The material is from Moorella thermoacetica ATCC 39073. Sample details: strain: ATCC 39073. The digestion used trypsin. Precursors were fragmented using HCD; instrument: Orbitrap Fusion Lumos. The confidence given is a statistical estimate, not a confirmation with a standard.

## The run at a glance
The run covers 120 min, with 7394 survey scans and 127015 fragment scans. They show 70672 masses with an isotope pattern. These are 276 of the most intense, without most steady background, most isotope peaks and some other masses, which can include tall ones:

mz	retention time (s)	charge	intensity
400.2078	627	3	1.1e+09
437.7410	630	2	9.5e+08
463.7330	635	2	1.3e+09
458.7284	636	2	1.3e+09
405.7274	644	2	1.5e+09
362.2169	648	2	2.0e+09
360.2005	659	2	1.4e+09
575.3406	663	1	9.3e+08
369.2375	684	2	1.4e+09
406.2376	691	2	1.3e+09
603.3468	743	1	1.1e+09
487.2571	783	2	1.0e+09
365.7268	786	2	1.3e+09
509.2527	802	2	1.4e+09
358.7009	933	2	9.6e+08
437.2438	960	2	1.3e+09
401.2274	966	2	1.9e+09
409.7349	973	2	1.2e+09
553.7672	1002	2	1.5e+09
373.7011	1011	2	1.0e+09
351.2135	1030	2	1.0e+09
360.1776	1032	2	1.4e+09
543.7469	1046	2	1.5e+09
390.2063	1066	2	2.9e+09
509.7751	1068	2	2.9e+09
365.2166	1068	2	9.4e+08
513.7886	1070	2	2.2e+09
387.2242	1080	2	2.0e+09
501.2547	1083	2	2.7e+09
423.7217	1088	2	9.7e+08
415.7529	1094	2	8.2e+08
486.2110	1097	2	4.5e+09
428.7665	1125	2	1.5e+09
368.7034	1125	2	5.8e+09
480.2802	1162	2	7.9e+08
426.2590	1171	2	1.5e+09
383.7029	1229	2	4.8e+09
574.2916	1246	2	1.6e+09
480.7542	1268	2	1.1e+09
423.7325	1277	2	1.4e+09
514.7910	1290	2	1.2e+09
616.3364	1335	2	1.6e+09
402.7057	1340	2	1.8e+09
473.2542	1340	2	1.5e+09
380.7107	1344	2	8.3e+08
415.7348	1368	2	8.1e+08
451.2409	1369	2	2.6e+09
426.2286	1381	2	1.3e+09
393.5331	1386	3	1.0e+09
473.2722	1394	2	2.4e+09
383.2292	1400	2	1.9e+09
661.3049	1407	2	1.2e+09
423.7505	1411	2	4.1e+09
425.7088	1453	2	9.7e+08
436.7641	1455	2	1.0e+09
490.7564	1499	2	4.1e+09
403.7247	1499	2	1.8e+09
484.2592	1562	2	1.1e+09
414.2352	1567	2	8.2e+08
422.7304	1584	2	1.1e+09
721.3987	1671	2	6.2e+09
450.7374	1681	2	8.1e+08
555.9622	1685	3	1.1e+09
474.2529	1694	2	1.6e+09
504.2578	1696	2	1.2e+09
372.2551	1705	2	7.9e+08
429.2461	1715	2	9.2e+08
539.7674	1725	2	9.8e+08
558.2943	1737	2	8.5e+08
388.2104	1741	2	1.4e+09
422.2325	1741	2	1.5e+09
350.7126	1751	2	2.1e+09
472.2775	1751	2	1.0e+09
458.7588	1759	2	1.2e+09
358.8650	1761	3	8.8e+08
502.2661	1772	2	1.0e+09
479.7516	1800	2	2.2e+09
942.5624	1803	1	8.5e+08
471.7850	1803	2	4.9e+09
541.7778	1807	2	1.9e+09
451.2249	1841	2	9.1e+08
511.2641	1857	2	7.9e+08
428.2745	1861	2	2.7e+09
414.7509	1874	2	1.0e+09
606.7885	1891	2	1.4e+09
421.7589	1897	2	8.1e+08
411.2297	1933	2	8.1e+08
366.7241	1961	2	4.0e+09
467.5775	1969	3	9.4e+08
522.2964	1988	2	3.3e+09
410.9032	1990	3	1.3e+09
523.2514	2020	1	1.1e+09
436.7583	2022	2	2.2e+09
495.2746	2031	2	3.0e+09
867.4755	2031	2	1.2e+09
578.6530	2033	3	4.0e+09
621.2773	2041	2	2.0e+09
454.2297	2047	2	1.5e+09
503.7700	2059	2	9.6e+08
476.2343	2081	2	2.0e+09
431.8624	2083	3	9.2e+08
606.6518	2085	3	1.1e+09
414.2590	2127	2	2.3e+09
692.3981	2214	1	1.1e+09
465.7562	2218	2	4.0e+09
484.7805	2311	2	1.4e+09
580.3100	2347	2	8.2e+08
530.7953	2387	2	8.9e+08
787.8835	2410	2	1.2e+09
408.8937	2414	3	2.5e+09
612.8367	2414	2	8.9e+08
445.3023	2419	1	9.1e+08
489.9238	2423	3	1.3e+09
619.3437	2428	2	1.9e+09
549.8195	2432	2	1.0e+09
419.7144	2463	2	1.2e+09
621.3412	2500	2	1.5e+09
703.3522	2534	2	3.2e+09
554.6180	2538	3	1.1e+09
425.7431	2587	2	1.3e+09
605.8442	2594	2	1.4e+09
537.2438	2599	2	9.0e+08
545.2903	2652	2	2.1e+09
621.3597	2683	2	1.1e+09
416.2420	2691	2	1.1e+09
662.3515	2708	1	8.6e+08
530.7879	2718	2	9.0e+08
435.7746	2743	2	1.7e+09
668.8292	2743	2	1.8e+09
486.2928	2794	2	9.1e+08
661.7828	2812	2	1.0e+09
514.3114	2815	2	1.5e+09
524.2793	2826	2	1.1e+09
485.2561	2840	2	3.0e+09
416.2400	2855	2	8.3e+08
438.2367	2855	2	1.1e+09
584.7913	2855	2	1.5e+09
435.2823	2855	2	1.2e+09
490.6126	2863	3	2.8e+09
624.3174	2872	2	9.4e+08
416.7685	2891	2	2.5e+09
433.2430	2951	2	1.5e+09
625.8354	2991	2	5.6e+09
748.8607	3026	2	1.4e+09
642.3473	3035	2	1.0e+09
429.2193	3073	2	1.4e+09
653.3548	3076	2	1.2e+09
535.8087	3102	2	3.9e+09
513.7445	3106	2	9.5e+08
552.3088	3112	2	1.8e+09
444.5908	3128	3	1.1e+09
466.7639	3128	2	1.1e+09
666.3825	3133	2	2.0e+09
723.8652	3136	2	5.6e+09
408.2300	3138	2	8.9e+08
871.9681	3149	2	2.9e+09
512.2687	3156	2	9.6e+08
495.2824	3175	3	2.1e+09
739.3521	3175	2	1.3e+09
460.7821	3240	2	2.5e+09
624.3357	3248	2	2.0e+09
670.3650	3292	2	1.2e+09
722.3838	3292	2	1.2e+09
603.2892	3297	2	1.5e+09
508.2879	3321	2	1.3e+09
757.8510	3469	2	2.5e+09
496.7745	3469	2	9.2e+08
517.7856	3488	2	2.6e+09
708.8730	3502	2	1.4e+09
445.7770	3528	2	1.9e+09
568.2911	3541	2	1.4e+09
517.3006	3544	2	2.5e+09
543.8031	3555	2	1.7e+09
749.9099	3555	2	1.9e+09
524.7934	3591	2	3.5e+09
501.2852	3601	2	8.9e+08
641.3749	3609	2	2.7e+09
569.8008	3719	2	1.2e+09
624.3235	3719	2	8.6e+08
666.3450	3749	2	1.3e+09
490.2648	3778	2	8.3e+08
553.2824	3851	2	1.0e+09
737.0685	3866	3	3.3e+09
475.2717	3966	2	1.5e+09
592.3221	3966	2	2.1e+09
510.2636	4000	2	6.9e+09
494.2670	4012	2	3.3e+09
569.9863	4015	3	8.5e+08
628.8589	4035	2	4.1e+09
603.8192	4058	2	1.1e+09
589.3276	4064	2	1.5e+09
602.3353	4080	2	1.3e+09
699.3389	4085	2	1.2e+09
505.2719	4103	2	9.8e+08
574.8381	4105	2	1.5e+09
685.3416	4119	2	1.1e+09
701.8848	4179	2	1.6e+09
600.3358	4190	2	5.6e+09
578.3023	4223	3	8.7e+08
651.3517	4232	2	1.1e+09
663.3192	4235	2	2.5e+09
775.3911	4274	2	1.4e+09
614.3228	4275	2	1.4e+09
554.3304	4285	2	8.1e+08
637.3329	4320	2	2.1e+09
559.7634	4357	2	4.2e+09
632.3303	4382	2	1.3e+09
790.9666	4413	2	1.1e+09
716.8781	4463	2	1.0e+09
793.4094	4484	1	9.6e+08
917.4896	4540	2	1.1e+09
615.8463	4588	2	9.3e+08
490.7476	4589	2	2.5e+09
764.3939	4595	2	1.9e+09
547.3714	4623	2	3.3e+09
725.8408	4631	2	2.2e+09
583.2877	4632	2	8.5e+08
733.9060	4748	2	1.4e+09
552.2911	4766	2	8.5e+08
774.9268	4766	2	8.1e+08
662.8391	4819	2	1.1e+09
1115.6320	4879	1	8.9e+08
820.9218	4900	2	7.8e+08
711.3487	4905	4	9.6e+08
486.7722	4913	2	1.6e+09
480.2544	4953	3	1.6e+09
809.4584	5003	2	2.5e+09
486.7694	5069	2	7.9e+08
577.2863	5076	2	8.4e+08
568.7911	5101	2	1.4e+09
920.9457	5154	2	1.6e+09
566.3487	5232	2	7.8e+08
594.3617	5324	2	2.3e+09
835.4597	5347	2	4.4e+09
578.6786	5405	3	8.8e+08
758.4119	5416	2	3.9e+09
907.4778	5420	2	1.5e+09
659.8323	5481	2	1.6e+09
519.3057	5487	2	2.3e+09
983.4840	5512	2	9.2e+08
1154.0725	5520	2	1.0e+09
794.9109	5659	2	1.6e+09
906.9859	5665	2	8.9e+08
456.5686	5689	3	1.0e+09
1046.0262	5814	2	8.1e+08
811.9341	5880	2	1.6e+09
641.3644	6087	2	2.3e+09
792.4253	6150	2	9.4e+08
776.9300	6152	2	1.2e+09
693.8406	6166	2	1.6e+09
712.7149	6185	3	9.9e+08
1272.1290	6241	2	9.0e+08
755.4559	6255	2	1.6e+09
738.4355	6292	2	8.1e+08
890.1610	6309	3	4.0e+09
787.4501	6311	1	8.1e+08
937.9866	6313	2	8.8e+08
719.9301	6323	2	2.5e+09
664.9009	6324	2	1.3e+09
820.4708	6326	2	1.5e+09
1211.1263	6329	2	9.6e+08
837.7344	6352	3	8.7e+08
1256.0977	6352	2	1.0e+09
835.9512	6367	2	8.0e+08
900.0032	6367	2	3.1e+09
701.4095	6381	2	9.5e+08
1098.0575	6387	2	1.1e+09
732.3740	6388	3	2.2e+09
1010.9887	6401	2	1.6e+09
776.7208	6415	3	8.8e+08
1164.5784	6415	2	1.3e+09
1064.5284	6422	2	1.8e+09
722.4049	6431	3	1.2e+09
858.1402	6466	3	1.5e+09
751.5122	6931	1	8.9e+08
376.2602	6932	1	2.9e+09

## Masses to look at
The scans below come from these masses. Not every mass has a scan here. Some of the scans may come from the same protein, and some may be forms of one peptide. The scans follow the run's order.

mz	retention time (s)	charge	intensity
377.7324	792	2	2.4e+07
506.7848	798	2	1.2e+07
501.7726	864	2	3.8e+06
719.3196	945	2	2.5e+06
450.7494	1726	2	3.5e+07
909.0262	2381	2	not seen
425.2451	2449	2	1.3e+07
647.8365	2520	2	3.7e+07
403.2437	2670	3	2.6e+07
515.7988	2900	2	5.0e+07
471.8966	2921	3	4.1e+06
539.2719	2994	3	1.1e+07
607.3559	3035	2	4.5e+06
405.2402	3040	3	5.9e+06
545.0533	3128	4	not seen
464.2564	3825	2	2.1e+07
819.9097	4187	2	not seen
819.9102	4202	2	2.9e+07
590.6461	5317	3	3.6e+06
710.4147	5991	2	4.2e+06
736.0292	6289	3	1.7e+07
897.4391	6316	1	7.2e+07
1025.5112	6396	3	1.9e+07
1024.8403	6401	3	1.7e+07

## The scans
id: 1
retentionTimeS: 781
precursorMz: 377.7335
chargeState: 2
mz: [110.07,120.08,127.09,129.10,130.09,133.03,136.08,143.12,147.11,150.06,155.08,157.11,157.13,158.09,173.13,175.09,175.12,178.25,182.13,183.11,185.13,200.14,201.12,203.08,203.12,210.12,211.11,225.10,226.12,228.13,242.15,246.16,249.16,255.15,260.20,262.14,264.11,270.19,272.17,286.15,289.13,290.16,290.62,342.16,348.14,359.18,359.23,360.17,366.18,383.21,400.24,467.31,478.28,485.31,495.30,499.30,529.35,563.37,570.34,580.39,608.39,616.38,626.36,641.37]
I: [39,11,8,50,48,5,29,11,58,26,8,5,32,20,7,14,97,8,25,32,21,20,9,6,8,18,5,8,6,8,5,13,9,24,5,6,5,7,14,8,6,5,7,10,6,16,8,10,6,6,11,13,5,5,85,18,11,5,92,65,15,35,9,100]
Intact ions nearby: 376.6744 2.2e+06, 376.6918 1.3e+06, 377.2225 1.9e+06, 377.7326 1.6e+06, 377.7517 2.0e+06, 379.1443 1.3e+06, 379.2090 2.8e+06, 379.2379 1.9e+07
Marked peaks: 175.12 y1 +R, 272.17 y2 +P, 499.30 y4 +VQ, 570.34 y5 +A, 641.37 y6 +A, 185.13 b2 +IA, 158.09 y1-NH3, 255.15 y2-NH3, 383.21 y3-NH3, 157.13 a2, 242.15 int(AAV)
Best candidate: IAAVQPR [99%]
From: Amidohydrolase (Moth_0462, Q2RL96)

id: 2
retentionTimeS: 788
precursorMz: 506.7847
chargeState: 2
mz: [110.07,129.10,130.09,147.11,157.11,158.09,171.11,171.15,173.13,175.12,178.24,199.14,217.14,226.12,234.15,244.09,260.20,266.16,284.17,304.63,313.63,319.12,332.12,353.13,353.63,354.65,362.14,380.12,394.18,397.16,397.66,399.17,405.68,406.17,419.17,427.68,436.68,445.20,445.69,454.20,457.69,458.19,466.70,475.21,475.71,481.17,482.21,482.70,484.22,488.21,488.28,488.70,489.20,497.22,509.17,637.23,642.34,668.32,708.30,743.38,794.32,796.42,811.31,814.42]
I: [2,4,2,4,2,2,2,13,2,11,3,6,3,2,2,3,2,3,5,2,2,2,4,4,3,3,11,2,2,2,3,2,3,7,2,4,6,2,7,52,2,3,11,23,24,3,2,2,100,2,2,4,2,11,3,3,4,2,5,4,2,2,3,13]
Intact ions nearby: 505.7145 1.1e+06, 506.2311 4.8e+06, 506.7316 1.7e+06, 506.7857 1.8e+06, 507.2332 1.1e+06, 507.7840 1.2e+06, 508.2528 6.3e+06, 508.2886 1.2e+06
Marked peaks: 147.11 y1 +K, 284.17 y2 +H, 642.34 y6, 743.38 y7 +T, 814.42 y8 +A, 199.14 b2 +VV, 129.10 y1-H2O, 130.09 y1-NH3, 266.16 y2-H2O, 796.42 y8-H2O, 171.15 a2, 110.07 Imm-H
Best candidate: VVATGMAVHK [90%]
From: Amidohydrolase (Moth_0462, Q2RL96)

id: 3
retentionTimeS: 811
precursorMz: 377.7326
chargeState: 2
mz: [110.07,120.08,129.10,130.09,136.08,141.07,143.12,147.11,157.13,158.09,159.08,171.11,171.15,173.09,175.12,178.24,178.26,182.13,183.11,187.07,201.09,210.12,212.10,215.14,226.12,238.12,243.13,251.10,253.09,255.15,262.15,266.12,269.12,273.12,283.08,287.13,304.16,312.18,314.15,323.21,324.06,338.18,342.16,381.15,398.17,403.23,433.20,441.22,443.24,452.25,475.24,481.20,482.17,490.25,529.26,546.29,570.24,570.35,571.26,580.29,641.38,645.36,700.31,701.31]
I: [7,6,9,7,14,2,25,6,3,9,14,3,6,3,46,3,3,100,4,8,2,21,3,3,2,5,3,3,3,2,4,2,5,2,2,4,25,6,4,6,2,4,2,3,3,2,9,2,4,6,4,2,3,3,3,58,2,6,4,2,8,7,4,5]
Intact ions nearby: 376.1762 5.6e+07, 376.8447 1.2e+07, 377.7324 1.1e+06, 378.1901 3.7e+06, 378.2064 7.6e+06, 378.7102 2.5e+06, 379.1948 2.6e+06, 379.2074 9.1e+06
Same precursor as scan 1. Recurring here: that scan's y1, y5 and y6.
Marked peaks: 175.12 y1 +R, 570.35 y5, 641.38 y6 +A, 158.09 y1-NH3, 255.15 y2-NH3, 157.13 a2
Best candidate: IAAVQPR [90%]
From: Amidohydrolase (Moth_0462, Q2RL96)

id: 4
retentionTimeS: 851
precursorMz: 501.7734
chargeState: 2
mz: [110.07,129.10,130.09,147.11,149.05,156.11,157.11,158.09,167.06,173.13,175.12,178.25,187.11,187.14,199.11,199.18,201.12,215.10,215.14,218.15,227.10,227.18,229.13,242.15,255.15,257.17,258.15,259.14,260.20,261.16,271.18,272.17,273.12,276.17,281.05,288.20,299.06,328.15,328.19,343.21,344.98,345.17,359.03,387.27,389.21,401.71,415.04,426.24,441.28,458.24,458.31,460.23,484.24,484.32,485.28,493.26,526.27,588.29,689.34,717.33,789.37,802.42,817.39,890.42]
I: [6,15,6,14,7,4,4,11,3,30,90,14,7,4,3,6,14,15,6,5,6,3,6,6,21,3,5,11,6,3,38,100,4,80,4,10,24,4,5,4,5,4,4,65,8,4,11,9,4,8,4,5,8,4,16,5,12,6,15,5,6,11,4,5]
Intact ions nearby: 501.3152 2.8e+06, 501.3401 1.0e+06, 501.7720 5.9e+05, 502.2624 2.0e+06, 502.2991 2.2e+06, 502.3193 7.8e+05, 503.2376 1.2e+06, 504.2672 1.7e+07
Marked peaks: 147.11 y1 +K, 261.16 y2 +N, 389.21 y4 +GA, 526.27 y5 +H, 689.34 y6 +Y, 345.17 y6^2, 802.42 y7 +I, 401.71 y7^2, 201.12 b2 +SL, 129.10 y1-H2O, 130.09 y1-NH3, 173.13 a2, 493.26 prec-NH3^2, 110.07 Imm-H
Best candidate: SLIYHGANK [99%]
From: Creatininase (Moth_2272, Q2RG80)

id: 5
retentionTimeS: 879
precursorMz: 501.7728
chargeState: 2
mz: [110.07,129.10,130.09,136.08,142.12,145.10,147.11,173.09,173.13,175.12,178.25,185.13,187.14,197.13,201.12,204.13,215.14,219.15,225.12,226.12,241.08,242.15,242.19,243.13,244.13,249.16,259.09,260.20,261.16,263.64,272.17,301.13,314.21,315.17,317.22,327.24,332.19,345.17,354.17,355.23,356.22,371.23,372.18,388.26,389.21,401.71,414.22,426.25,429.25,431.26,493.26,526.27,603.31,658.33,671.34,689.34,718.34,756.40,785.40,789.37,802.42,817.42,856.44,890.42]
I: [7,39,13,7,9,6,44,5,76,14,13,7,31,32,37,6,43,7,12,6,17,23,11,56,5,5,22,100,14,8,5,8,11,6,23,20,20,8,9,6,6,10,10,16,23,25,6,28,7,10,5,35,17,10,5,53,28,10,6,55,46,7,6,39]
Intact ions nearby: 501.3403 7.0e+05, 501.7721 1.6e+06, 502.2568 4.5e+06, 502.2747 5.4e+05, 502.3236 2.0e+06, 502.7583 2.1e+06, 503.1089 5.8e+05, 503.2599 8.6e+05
The same precursor as scan 4 and at about the same time. Recurring here: that scan's b2, y1, y2, y5, y6, y6^2, y7 and y7^2.
Marked peaks: 147.11 y1 +K, 261.16 y2 +N, 332.19 y3 +A, 526.27 y5 +HG, 263.64 y5^2, 689.34 y6 +Y, 345.17 y6^2, 802.42 y7 +I, 401.71 y7^2, 201.12 b2 +SL, 314.21 b3 +I, 856.44 b8, 129.10 y1-H2O, 130.09 y1-NH3, 244.13 y2-NH3, 315.17 y3-NH3, 785.40 y7-NH3, 173.13 a2, 493.26 prec-NH3^2, 414.22 int(IYH), 110.07 Imm-H, 136.08 Imm-Y
Best candidate: SLIYHGANK [99%]
From: Creatininase (Moth_2272, Q2RG80)

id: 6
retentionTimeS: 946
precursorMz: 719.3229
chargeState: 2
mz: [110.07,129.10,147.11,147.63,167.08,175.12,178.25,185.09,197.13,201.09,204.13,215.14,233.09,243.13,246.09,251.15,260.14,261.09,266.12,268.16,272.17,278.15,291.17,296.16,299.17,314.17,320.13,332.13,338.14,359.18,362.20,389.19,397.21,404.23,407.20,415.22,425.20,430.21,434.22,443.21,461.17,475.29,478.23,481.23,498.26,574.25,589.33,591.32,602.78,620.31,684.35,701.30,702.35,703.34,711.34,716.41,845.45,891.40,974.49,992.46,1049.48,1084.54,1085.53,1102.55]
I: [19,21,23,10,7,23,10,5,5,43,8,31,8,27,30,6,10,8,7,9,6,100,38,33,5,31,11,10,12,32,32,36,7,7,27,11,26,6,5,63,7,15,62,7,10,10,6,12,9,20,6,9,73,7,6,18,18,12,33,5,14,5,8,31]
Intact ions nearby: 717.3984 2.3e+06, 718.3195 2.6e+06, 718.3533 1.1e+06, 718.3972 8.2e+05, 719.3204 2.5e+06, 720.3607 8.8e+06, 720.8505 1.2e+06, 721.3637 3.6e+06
Marked peaks: 175.12 y1 +R, 434.22 y3 +QM, 891.40 y8, 992.46 y9 +T, 1049.48 y10 +G, 261.09 b2 +EM, 233.09 a2
Best candidate: EMQGTGNGTQQMR [65%]
From: Amidohydrolase (Moth_0462, Q2RL96), if the peptide is right

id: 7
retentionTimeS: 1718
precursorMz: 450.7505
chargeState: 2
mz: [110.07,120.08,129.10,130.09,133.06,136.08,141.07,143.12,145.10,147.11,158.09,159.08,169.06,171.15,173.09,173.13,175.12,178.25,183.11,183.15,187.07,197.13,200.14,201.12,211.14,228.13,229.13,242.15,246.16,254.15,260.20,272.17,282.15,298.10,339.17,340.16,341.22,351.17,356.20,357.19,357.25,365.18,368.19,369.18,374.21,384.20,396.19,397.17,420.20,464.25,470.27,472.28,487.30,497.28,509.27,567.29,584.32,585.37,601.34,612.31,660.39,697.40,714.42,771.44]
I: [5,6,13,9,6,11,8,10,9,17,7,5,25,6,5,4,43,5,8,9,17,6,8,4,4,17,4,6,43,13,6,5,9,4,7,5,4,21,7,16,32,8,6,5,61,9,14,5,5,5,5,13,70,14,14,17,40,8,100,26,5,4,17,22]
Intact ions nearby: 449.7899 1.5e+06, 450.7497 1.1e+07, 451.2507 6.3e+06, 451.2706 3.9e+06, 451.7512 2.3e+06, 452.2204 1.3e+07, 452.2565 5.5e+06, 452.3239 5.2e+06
Marked peaks: 175.12 y1 +R, 246.16 y2 +A, 374.21 y3 +Q, 487.30 y4 +L, 601.34 y5 +N, 714.42 y6 +L, 771.44 y7 +G, 187.07 b2 +EG, 158.09 y1-NH3, 229.13 y2-NH3, 357.19 y3-NH3, 470.27 y4-NH3, 584.32 y5-NH3, 697.40 y6-NH3, 169.06 b2-H2O, 282.15 b3-H2O, 396.19 b4-H2O, 397.17 b4-NH3, 509.27 b5-H2O, 159.08 a2, 200.14 int(LN-CO), 228.13 int(LN), 242.15 int(LQ), 341.22 int(LNL)
Best candidate: EGLNLQAR [99%]
From: Amidohydrolase (Moth_0462, Q2RL96)

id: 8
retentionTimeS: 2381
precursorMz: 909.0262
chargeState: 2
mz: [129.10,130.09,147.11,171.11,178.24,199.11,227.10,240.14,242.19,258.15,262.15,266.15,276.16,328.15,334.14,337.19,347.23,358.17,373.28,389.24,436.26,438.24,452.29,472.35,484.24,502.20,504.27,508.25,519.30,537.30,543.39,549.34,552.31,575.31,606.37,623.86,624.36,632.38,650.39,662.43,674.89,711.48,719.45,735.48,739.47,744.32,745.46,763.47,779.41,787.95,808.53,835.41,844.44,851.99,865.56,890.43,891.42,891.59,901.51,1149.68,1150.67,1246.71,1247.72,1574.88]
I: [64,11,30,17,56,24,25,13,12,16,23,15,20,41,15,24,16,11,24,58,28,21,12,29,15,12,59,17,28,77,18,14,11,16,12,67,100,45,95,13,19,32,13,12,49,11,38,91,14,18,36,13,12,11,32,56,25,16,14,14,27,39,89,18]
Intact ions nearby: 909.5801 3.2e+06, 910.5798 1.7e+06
Marked peaks: none made
Best candidate: unassigned

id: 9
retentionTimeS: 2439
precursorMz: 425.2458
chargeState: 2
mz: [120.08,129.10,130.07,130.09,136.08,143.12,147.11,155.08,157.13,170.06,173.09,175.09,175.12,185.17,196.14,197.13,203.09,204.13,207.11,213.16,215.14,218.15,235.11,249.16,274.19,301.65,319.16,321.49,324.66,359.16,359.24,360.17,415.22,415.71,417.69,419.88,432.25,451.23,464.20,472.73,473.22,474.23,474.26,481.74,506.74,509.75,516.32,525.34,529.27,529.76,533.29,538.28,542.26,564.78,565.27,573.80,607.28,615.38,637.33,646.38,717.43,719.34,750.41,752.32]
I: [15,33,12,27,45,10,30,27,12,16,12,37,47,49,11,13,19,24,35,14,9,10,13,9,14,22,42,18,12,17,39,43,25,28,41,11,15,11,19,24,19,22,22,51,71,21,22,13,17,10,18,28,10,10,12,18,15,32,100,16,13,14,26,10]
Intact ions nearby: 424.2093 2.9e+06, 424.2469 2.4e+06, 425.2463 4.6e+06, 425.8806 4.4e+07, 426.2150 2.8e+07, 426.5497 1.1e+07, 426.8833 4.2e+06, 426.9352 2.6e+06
Marked peaks: 175.12 y1 +R, 359.24 y3 +IA, 637.33 y5 +YD, 750.41 y6 +L, 213.16 b2 +VL, 185.17 a2, 136.08 Imm-Y
Best candidate: VLYDIAR [75%]
From: Creatininase (Moth_2272, Q2RG80), if the peptide is right
Further peaks fit a co-eluting peptide: MALTLDGK (2+, m/z 424.73): 147.11 y1, 203.09 b2, 204.13 y2, 319.16 y3, 432.25 y4, 533.29 y5, 646.38 y6

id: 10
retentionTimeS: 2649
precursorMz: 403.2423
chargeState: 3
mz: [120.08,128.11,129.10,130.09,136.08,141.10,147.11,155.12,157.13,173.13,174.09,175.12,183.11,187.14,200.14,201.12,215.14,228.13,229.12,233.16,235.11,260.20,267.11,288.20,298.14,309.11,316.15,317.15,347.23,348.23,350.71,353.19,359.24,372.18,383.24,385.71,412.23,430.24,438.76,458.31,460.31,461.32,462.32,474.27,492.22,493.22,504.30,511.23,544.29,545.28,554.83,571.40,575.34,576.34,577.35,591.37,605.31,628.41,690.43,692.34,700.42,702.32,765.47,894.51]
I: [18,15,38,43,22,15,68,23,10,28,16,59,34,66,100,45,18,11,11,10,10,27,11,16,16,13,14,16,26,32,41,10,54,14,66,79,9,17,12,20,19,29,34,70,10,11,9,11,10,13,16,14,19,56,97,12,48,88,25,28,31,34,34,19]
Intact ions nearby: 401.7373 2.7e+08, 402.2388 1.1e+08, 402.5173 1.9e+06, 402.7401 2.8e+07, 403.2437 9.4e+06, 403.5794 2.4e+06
Marked peaks: 175.12 y1 +R, 288.20 y2 +I, 359.24 y3 +A, 458.31 y4 +V, 571.40 y5 +L, 628.41 y6 +G, 765.47 y7 +H, 383.24 y7^2, 894.51 y8 +E, 504.30 y9^2 +L, 554.83 y10^2 +T, 201.12 b2 +VT, 438.76 y8-H2O^2, 183.11 b2-H2O, 173.13 a2
Best candidate: VTLEHGLVAIR [99%]
From: Amidohydrolase (Moth_0462, Q2RL96)

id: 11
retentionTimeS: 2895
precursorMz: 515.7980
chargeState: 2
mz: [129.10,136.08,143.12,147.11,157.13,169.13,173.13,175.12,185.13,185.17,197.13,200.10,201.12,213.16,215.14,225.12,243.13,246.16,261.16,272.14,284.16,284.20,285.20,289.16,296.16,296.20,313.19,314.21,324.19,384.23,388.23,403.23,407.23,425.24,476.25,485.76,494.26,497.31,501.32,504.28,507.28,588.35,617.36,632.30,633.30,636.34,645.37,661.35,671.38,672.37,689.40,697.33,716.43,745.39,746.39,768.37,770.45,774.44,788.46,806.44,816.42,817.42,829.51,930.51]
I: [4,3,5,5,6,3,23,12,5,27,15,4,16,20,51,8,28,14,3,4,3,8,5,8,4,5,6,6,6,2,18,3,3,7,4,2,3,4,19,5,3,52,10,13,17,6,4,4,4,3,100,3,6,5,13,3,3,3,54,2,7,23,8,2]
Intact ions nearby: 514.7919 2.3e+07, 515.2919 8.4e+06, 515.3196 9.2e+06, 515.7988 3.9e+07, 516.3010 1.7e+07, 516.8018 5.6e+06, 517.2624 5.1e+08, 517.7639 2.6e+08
Marked peaks: 175.12 y1 +R, 289.16 y2 +N, 388.23 y3 +V, 501.32 y4 +L, 588.35 y5 +S, 689.40 y6 +T, 788.46 y7 +V, 243.13 b2 +EL, 272.14 y2-NH3, 671.38 y6-H2O, 672.37 y6-NH3, 770.45 y7-H2O, 225.12 b2-H2O, 324.19 b3-H2O, 425.24 b4-H2O, 215.14 a2, 314.21 a3, 185.17 int(LV-CO), 213.16 int(LV)
Best candidate: ELVTSLVNR [99%]
From: Amidohydrolase (Moth_0462, Q2RL96)
Further peaks fit a co-eluting peptide: SILVLTAANK (2+, m/z 515.32): 147.11 y1, 201.12 b2, 261.16 y2, 403.23 y4, 504.28 y5, 617.36 y6, 716.43 y7, 829.51 y8

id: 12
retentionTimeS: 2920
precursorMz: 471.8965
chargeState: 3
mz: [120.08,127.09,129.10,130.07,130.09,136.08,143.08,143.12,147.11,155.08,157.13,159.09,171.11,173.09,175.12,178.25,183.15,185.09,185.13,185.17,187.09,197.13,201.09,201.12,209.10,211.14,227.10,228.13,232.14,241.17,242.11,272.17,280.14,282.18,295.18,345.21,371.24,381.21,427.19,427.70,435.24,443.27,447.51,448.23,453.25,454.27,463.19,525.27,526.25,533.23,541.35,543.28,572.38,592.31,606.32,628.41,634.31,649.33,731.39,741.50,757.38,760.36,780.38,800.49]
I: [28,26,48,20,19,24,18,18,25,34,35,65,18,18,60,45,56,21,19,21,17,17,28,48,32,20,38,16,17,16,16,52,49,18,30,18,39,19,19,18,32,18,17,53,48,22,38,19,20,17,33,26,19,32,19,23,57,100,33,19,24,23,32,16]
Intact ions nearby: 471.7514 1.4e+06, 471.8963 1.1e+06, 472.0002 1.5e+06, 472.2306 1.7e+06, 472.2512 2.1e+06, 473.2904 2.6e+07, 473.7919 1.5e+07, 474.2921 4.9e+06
Marked peaks: 147.11 y1 +K, 381.21 y3 +FS, 592.31 y5 +PN, 649.33 y6 +G, 780.38 y7 +M, 209.10 b2 +AH, 280.14 b3 +A, 448.23 b5 +PA, 634.31 b6 +W, 129.10 y1-H2O, 130.09 y1-NH3, 606.32 a6, 120.08 Imm-F, 159.09 Imm-W
Best candidate: AHAPAWMGPNFSK [99%]
From: Creatininase (Moth_2272, Q2RG80)

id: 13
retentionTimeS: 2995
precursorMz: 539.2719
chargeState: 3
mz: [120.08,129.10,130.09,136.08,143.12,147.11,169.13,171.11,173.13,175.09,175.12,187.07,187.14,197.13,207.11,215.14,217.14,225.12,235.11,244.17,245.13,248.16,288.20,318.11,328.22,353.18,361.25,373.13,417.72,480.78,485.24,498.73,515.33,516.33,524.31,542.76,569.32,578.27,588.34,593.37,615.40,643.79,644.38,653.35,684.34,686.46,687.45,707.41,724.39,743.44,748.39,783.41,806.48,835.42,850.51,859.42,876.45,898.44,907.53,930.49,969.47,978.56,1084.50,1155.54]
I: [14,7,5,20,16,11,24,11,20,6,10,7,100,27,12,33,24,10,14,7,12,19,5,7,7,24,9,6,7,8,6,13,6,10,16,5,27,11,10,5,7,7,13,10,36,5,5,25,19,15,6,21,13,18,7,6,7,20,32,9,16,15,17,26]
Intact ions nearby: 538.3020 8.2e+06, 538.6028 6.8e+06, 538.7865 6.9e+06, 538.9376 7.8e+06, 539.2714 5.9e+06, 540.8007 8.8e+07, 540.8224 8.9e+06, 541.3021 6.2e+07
Marked peaks: none made
Best candidate: unassigned
A peptide near this m/z would explain some peaks: TILMADADVDGSHIR (3+, m/z 538.60): 175.12 y1, 215.14 b2, 288.20 y2, 328.22 b3, 569.32 y5, 684.34 y6, 783.41 y7, 898.44 y8, 969.47 y9, 1084.50 y10, 1155.54 y11

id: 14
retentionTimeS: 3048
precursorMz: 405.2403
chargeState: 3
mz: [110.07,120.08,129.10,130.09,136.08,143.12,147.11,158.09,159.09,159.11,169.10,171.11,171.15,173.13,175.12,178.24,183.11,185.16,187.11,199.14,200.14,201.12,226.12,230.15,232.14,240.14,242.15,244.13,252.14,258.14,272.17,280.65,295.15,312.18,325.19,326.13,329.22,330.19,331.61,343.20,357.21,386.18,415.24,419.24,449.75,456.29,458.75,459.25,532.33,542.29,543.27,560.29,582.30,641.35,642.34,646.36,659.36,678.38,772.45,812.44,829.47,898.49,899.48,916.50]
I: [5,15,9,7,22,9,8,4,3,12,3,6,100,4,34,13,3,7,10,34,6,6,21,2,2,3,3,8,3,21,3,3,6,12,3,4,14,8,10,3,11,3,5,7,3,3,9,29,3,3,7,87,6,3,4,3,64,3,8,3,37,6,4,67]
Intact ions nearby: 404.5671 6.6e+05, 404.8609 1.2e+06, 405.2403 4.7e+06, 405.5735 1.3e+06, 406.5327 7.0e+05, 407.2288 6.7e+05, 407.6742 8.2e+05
Marked peaks: 175.12 y1 +R, 312.18 y2 +H, 459.25 y3 +F, 560.29 y4 +T, 280.65 y4^2, 659.36 y5 +V, 330.19 y5^2, 772.45 y6 +L, 829.47 y7 +G, 415.24 y7^2, 916.50 y8 +S, 458.75 y8^2, 199.14 b2 +VV, 158.09 y1-NH3, 295.15 y2-NH3, 543.27 y4-NH3, 641.35 y5-H2O, 642.34 y5-NH3, 812.44 y7-NH3, 898.49 y8-H2O, 899.48 y8-NH3, 449.75 y8-H2O^2, 171.15 a2, 143.12 int(GL-CO), 159.11 int(VS-CO), 169.10 int(VS-H2O), 171.11 int(GL), 173.13 int(VT-CO), 183.11 int(VT-H2O), 187.11 int(VS), 201.12 int(VT), 226.12 int(VSG-H2O), 240.14 int(SGL-H2O), 244.13 int(VSG), 258.14 int(SGL), 343.20 int(VVSG), 357.21 int(VSGL), 386.18 int(TFH), 110.07 Imm-H, 120.08 Imm-F
Best candidate: VVVSGLVTFHR [99%]
From: Amidohydrolase (Moth_0462, Q2RL96)

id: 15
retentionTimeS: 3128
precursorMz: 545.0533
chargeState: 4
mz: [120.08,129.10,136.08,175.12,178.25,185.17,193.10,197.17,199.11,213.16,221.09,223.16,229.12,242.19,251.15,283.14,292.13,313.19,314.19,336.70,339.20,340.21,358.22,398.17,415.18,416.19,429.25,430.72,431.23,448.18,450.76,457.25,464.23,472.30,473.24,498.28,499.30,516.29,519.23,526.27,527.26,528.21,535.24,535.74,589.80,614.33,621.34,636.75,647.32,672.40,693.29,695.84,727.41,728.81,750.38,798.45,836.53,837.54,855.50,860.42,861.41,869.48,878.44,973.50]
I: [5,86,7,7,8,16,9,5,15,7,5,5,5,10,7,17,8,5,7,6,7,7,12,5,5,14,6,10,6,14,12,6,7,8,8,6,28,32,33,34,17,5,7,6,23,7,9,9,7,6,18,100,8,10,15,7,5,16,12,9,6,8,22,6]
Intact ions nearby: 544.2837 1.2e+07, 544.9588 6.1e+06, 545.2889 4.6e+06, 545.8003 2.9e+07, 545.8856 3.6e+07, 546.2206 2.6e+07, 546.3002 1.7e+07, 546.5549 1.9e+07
Marked peaks: 175.12 y1 +R, 855.50 y7, 213.16 b2 +IV, 973.50 y17-H2O^2, 340.21 b6-H2O^2, 185.17 a2, 120.08 Imm-F
Best candidate: IVFVTHHGSNTKPIDELLR isolated at M+1 [30%]
From: Creatininase (Moth_2272, Q2RG80), if the peptide is right

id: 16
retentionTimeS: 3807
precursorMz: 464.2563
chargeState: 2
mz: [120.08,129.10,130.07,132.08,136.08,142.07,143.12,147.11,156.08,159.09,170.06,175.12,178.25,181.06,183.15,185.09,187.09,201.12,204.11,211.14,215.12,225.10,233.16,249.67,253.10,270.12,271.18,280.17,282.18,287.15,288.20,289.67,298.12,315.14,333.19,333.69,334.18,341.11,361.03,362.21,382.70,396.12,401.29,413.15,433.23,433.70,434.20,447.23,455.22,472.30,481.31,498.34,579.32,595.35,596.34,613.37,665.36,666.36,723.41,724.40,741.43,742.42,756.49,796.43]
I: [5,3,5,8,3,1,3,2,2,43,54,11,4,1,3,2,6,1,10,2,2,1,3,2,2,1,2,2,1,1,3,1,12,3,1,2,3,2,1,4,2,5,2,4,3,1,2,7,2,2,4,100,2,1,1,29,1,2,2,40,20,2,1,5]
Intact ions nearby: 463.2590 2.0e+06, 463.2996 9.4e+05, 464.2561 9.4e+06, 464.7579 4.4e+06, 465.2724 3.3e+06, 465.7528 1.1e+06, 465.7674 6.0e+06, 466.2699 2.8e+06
Marked peaks: 175.12 y1 +R, 288.20 y2 +L, 401.29 y3 +L, 498.34 y4 +P, 249.67 y4^2, 613.37 y5 +D, 741.43 y6 +Q, 315.14 b2 +WQ, 271.18 y2-NH3, 481.31 y4-NH3, 595.35 y5-H2O, 596.34 y5-NH3, 723.41 y6-H2O, 724.40 y6-NH3, 362.21 y6-H2O^2, 298.12 b2-NH3, 413.15 b3-NH3, 287.15 a2, 183.15 int(PL-CO), 211.14 int(PL), 159.09 Imm-W
Best candidate: WQDPLLR [99%]
From: Amidohydrolase (Moth_0462, Q2RL96)

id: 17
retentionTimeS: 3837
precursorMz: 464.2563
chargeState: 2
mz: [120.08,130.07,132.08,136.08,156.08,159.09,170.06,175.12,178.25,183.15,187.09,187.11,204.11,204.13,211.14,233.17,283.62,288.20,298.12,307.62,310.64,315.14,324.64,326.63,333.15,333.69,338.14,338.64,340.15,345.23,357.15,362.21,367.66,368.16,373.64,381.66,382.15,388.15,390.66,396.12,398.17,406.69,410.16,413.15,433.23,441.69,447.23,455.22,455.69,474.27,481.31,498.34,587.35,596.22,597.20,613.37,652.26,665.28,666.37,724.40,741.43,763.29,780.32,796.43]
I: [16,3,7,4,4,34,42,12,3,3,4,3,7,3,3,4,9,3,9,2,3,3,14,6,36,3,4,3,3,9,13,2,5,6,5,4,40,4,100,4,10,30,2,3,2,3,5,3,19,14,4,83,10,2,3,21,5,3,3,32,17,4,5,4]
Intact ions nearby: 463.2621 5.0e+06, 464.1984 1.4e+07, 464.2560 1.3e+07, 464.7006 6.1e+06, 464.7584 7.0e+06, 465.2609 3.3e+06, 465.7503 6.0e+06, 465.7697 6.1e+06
The same precursor as scan 16. The peaks in common include scan 16's b2, y1, y2, y4, y5 and y6.
Marked peaks: 175.12 y1 +R, 288.20 y2 +L, 498.34 y4 +PL, 613.37 y5 +D, 741.43 y6 +Q, 315.14 b2 +WQ, 481.31 y4-NH3, 724.40 y6-NH3, 362.21 y6-H2O^2, 298.12 b2-NH3, 413.15 b3-NH3, 159.09 Imm-W
Best candidate: WQDPLLR [99%]
From: Amidohydrolase (Moth_0462, Q2RL96)

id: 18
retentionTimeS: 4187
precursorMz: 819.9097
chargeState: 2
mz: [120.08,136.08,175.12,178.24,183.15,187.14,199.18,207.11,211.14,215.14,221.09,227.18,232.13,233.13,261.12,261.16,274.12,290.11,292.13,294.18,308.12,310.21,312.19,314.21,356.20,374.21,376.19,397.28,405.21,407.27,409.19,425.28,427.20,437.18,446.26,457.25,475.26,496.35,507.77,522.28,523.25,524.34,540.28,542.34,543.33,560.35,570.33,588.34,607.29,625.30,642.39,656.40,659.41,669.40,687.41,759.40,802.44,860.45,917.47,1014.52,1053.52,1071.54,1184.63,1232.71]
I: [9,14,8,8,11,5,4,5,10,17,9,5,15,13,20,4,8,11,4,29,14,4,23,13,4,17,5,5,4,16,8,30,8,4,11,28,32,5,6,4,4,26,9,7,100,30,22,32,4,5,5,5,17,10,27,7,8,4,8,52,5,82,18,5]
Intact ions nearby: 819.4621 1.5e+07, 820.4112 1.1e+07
Marked peaks: 175.12 y1 +R, 543.33 y5, 759.40 y7 +TD, 860.45 y8 +T, 917.47 y9 +G, 1014.52 y10 +P, 507.77 y10^2, 1071.54 y11 +G, 1184.63 y12 +L, 221.09 b2 +YG, 308.12 b3 +S, 625.30 b6 +FLG, 290.11 b3-H2O, 437.18 b4-H2O, 607.29 b6-H2O, 274.12 int(GSF-H2O), 292.13 int(GSF), 405.21 int(GSFL), 120.08 Imm-F, 136.08 Imm-Y
Best candidate: YGSFLGPGTTDPASIR [99%]
From: Amidohydrolase (Moth_0462, Q2RL96)

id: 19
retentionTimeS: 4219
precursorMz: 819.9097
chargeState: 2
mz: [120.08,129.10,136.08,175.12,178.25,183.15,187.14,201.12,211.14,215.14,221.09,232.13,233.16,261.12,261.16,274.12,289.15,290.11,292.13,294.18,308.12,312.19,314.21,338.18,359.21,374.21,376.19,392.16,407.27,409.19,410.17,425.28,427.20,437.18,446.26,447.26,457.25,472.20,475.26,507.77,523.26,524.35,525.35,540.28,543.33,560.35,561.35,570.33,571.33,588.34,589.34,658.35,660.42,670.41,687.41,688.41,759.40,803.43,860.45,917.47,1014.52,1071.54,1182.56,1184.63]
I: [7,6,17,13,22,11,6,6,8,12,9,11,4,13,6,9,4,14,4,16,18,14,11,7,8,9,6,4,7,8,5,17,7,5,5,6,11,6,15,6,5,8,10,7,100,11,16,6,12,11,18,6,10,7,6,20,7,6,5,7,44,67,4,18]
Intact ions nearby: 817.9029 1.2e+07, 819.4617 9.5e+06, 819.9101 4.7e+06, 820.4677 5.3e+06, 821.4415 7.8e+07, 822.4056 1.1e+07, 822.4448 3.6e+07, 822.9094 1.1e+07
The same precursor as scan 18. The peaks in common include scan 18's y5, y7, y8, y9, y10, y10^2, y11 and y12.
Marked peaks: 175.12 y1 +R, 543.33 y5, 658.35 y6 +D, 759.40 y7 +T, 860.45 y8 +T, 917.47 y9 +G, 1014.52 y10 +P, 507.77 y10^2, 1071.54 y11 +G, 1184.63 y12 +L, 221.09 b2 +YG, 308.12 b3 +S, 290.11 b3-H2O, 437.18 b4-H2O, 201.12 int(SI), 233.16 int(FL-CO), 261.16 int(FL), 274.12 int(GSF-H2O), 292.13 int(GSF), 472.20 int(PGTTD), 120.08 Imm-F, 136.08 Imm-Y
Best candidate: YGSFLGPGTTDPASIR [99%]
From: Amidohydrolase (Moth_0462, Q2RL96)

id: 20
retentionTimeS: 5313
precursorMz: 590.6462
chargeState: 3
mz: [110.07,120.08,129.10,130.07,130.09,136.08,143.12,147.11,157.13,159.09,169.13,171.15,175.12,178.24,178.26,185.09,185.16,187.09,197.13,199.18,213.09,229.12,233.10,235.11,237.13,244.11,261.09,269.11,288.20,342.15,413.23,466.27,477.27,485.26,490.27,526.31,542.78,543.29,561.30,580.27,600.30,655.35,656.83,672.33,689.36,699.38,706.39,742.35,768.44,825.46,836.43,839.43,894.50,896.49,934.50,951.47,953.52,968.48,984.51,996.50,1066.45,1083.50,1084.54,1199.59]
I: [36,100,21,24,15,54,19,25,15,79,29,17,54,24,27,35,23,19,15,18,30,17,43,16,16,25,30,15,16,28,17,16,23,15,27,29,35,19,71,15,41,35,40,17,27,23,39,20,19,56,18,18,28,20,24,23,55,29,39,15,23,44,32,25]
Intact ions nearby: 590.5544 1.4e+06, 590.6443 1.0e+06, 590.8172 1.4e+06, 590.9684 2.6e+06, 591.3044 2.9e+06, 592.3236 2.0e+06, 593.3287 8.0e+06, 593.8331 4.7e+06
Marked peaks: 175.12 y1 +R, 490.27 y4 +SLD, 561.30 y5 +A, 689.36 y6 +Q, 836.43 y7 +F, 951.47 y8 +D, 237.13 b2 +VH, 706.39 b7, 934.50 b9 +ID, 543.29 y5-H2O, 672.33 y6-NH3, 110.07 Imm-H, 120.08 Imm-F
Best candidate: VHLALDGIDFQASLDR [99%]
From: Amidohydrolase (Moth_0462, Q2RL96)

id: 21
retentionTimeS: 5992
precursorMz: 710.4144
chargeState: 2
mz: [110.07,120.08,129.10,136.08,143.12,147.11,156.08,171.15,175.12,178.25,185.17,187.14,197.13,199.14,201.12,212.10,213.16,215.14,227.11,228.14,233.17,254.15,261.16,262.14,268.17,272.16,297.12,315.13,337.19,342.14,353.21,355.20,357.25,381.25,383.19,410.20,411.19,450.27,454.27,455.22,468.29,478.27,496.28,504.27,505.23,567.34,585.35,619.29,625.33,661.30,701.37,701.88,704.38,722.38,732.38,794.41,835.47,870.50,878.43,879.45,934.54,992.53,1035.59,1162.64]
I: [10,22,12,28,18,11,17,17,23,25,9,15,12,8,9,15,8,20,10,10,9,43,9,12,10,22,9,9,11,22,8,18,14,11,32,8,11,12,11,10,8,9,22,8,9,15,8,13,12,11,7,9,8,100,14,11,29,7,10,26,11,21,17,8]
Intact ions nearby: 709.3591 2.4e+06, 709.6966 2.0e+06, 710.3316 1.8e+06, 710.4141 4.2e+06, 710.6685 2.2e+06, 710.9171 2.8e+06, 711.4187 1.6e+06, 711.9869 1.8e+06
Marked peaks: 156.08 y1 +H, 227.11 y2 +A, 342.14 y3 +D, 455.22 y4 +I, 625.33 y6 +GL, 722.38 y7 +P, 835.47 y8 +L, 934.54 y9 +V, 1035.59 y10 +T, 215.14 b2 +LT, 272.16 b3 +G, 585.35 b6 +LTV, 704.38 y7-H2O, 197.13 b2-H2O, 254.15 b3-H2O, 468.29 b5-H2O, 567.34 b6-H2O, 187.14 a2, 268.17 int(LPG), 381.25 int(LPGL), 496.28 int(PGLID), 110.07 Imm-H
Best candidate: LTGLTVLPGLIDAH [99%]
From: Amidohydrolase (Moth_0462, Q2RL96)

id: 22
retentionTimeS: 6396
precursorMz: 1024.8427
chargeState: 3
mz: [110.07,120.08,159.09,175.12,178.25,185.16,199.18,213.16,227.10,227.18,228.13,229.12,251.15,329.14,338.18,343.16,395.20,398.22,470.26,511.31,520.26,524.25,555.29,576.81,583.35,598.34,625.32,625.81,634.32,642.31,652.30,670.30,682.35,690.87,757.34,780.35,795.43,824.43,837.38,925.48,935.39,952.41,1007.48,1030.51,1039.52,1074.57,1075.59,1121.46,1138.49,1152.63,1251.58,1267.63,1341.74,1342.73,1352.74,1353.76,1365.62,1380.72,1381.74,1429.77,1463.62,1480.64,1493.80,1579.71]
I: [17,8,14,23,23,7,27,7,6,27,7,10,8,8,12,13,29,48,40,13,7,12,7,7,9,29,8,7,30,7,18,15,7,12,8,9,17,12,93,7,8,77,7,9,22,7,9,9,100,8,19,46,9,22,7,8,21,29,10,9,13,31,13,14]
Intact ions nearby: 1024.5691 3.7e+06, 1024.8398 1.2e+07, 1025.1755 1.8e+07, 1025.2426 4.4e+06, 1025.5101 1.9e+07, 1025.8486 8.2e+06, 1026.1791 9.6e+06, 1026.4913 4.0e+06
Marked peaks: 175.12 y1 +R, 338.18 y2 +Y, 395.20 y3 +G, 524.25 y4 +E, 652.30 y5 +Q, 837.38 y7 +GQ, 952.41 y8 +D, 1138.49 y9 +W, 1251.58 y10 +L, 1365.62 y11 +N, 1480.64 y12 +D, 1579.71 y13 +V, 398.22 b3 +LFH, 598.34 b5 +IS, 824.43 b7 +PE, 925.48 b8 +T, 1039.52 b9 +N, 520.26 b9^2, 576.81 b10^2 +L, 1267.63 b11 +D, 634.32 b11^2, 1380.72 b12 +L, 690.87 b12^2, 1493.80 b13 +L, 935.39 y8-NH3, 1121.46 y9-NH3, 1463.62 y12-NH3, 625.32 b11-H2O^2, 625.81 b11-NH3^2, 682.35 b12-NH3^2, 185.16 int(LV-CO), 199.18 int(LL-CO), 213.16 int(LV), 227.10 int(PE), 227.18 int(LL), 228.13 int(NL), 229.12 int(LD), 251.15 int(HI), 329.14 int(VDN), 343.16 int(NLD), 110.07 Imm-H, 120.08 Imm-F, 159.09 Imm-W
Best candidate: LFHISPETNLDLLVDNLWDGQQEGYR [99%]
From: Amidohydrolase (Moth_0462, Q2RL96)

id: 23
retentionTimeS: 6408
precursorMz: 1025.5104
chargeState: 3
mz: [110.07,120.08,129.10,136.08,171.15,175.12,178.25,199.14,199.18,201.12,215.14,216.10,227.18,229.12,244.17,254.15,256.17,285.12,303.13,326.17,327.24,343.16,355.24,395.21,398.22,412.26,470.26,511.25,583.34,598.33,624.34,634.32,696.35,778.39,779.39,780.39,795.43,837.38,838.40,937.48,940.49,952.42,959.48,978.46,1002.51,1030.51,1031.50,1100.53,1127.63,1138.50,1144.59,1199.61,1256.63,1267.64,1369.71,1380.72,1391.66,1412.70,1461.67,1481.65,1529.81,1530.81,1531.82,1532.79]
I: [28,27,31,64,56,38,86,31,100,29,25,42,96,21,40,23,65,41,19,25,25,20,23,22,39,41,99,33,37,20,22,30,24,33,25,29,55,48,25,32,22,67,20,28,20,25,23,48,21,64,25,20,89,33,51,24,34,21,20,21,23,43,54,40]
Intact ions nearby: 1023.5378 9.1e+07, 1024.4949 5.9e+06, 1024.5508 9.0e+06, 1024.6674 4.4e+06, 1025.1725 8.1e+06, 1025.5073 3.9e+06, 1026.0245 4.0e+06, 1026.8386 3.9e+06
Marked peaks: 175.12 y1 +R, 395.21 y3 +GY, 837.38 y7, 952.42 y8 +D, 1138.50 y9 +W, 398.22 b3 +LFH, 598.33 b5 +IS, 1267.64 b11, 634.32 b11^2, 1380.72 b12 +L, 838.40 y14-NH3^2, 511.25 b9-H2O^2, 343.16 int(NLD), 110.07 Imm-H, 120.08 Imm-F, 136.08 Imm-Y
Best candidate: LFHISPETNLDLLVDNLWDGQQEGYR isolated at M+2 [80%]; alternatively LFHISPETNLDLLVDN[+0.9840]LWDGQQEGYR isolated at M+1 [10%]
From: Amidohydrolase (Moth_0462, Q2RL96)

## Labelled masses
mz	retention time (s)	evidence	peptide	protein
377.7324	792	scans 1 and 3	IAAVQPR	Amidohydrolase (Q2RL96)
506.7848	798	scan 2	VVATGMAVHK	Amidohydrolase (Q2RL96)
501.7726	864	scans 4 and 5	SLIYHGANK	Creatininase (Q2RG80)
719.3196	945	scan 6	EMQGTGNGTQQMR (uncertain)	Amidohydrolase (Q2RL96), if the peptide is right
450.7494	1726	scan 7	EGLNLQAR	Amidohydrolase (Q2RL96)
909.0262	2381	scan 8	unassigned	-
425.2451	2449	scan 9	VLYDIAR (uncertain)	Creatininase (Q2RG80), if the peptide is right
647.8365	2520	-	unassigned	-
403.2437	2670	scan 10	VTLEHGLVAIR	Amidohydrolase (Q2RL96)
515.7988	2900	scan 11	ELVTSLVNR	Amidohydrolase (Q2RL96)
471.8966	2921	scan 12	AHAPAWMGPNFSK	Creatininase (Q2RG80)
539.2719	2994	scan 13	unassigned	-
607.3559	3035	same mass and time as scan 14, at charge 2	VVVSGLVTFHR	Amidohydrolase (Q2RL96)
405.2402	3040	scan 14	VVVSGLVTFHR	Amidohydrolase (Q2RL96)
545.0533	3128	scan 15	IVFVTHHGSNTKPIDELLR isolated at M+1 (only a guess)	Creatininase (Q2RG80), if the peptide is right
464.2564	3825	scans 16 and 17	WQDPLLR	Amidohydrolase (Q2RL96)
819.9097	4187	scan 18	YGSFLGPGTTDPASIR	Amidohydrolase (Q2RL96)
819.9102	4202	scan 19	YGSFLGPGTTDPASIR	Amidohydrolase (Q2RL96)
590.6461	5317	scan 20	VHLALDGIDFQASLDR	Amidohydrolase (Q2RL96)
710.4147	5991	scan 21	LTGLTVLPGLIDAH	Amidohydrolase (Q2RL96)
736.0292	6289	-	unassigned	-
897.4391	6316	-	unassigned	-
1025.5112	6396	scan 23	LFHISPETNLDLLVDNLWDGQQEGYR isolated at M+2 (uncertain)	Amidohydrolase (Q2RL96)
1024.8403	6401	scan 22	LFHISPETNLDLLVDNLWDGQQEGYR	Amidohydrolase (Q2RL96)

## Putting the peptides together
- Scans 1, 2, 3, 7, 10, 11, 14, 16, 17, 18, 19, 20, 21, 22 and 23: 11 peptides of Amidohydrolase (Moth_0462, Q2RL96). These scans cover residues 3-28, 40-46, 60-96, 106-116, 122-129, 142-151, 155-179 and 186-196 of its 401 residues. Scan 6 may belong here too.
- Scans 4, 5 and 12: 2 peptides of Creatininase (Moth_2272, Q2RG80). These scans cover residues 102-110 and 195-207 of its 282 residues. Scans 9 and 15 may belong here too.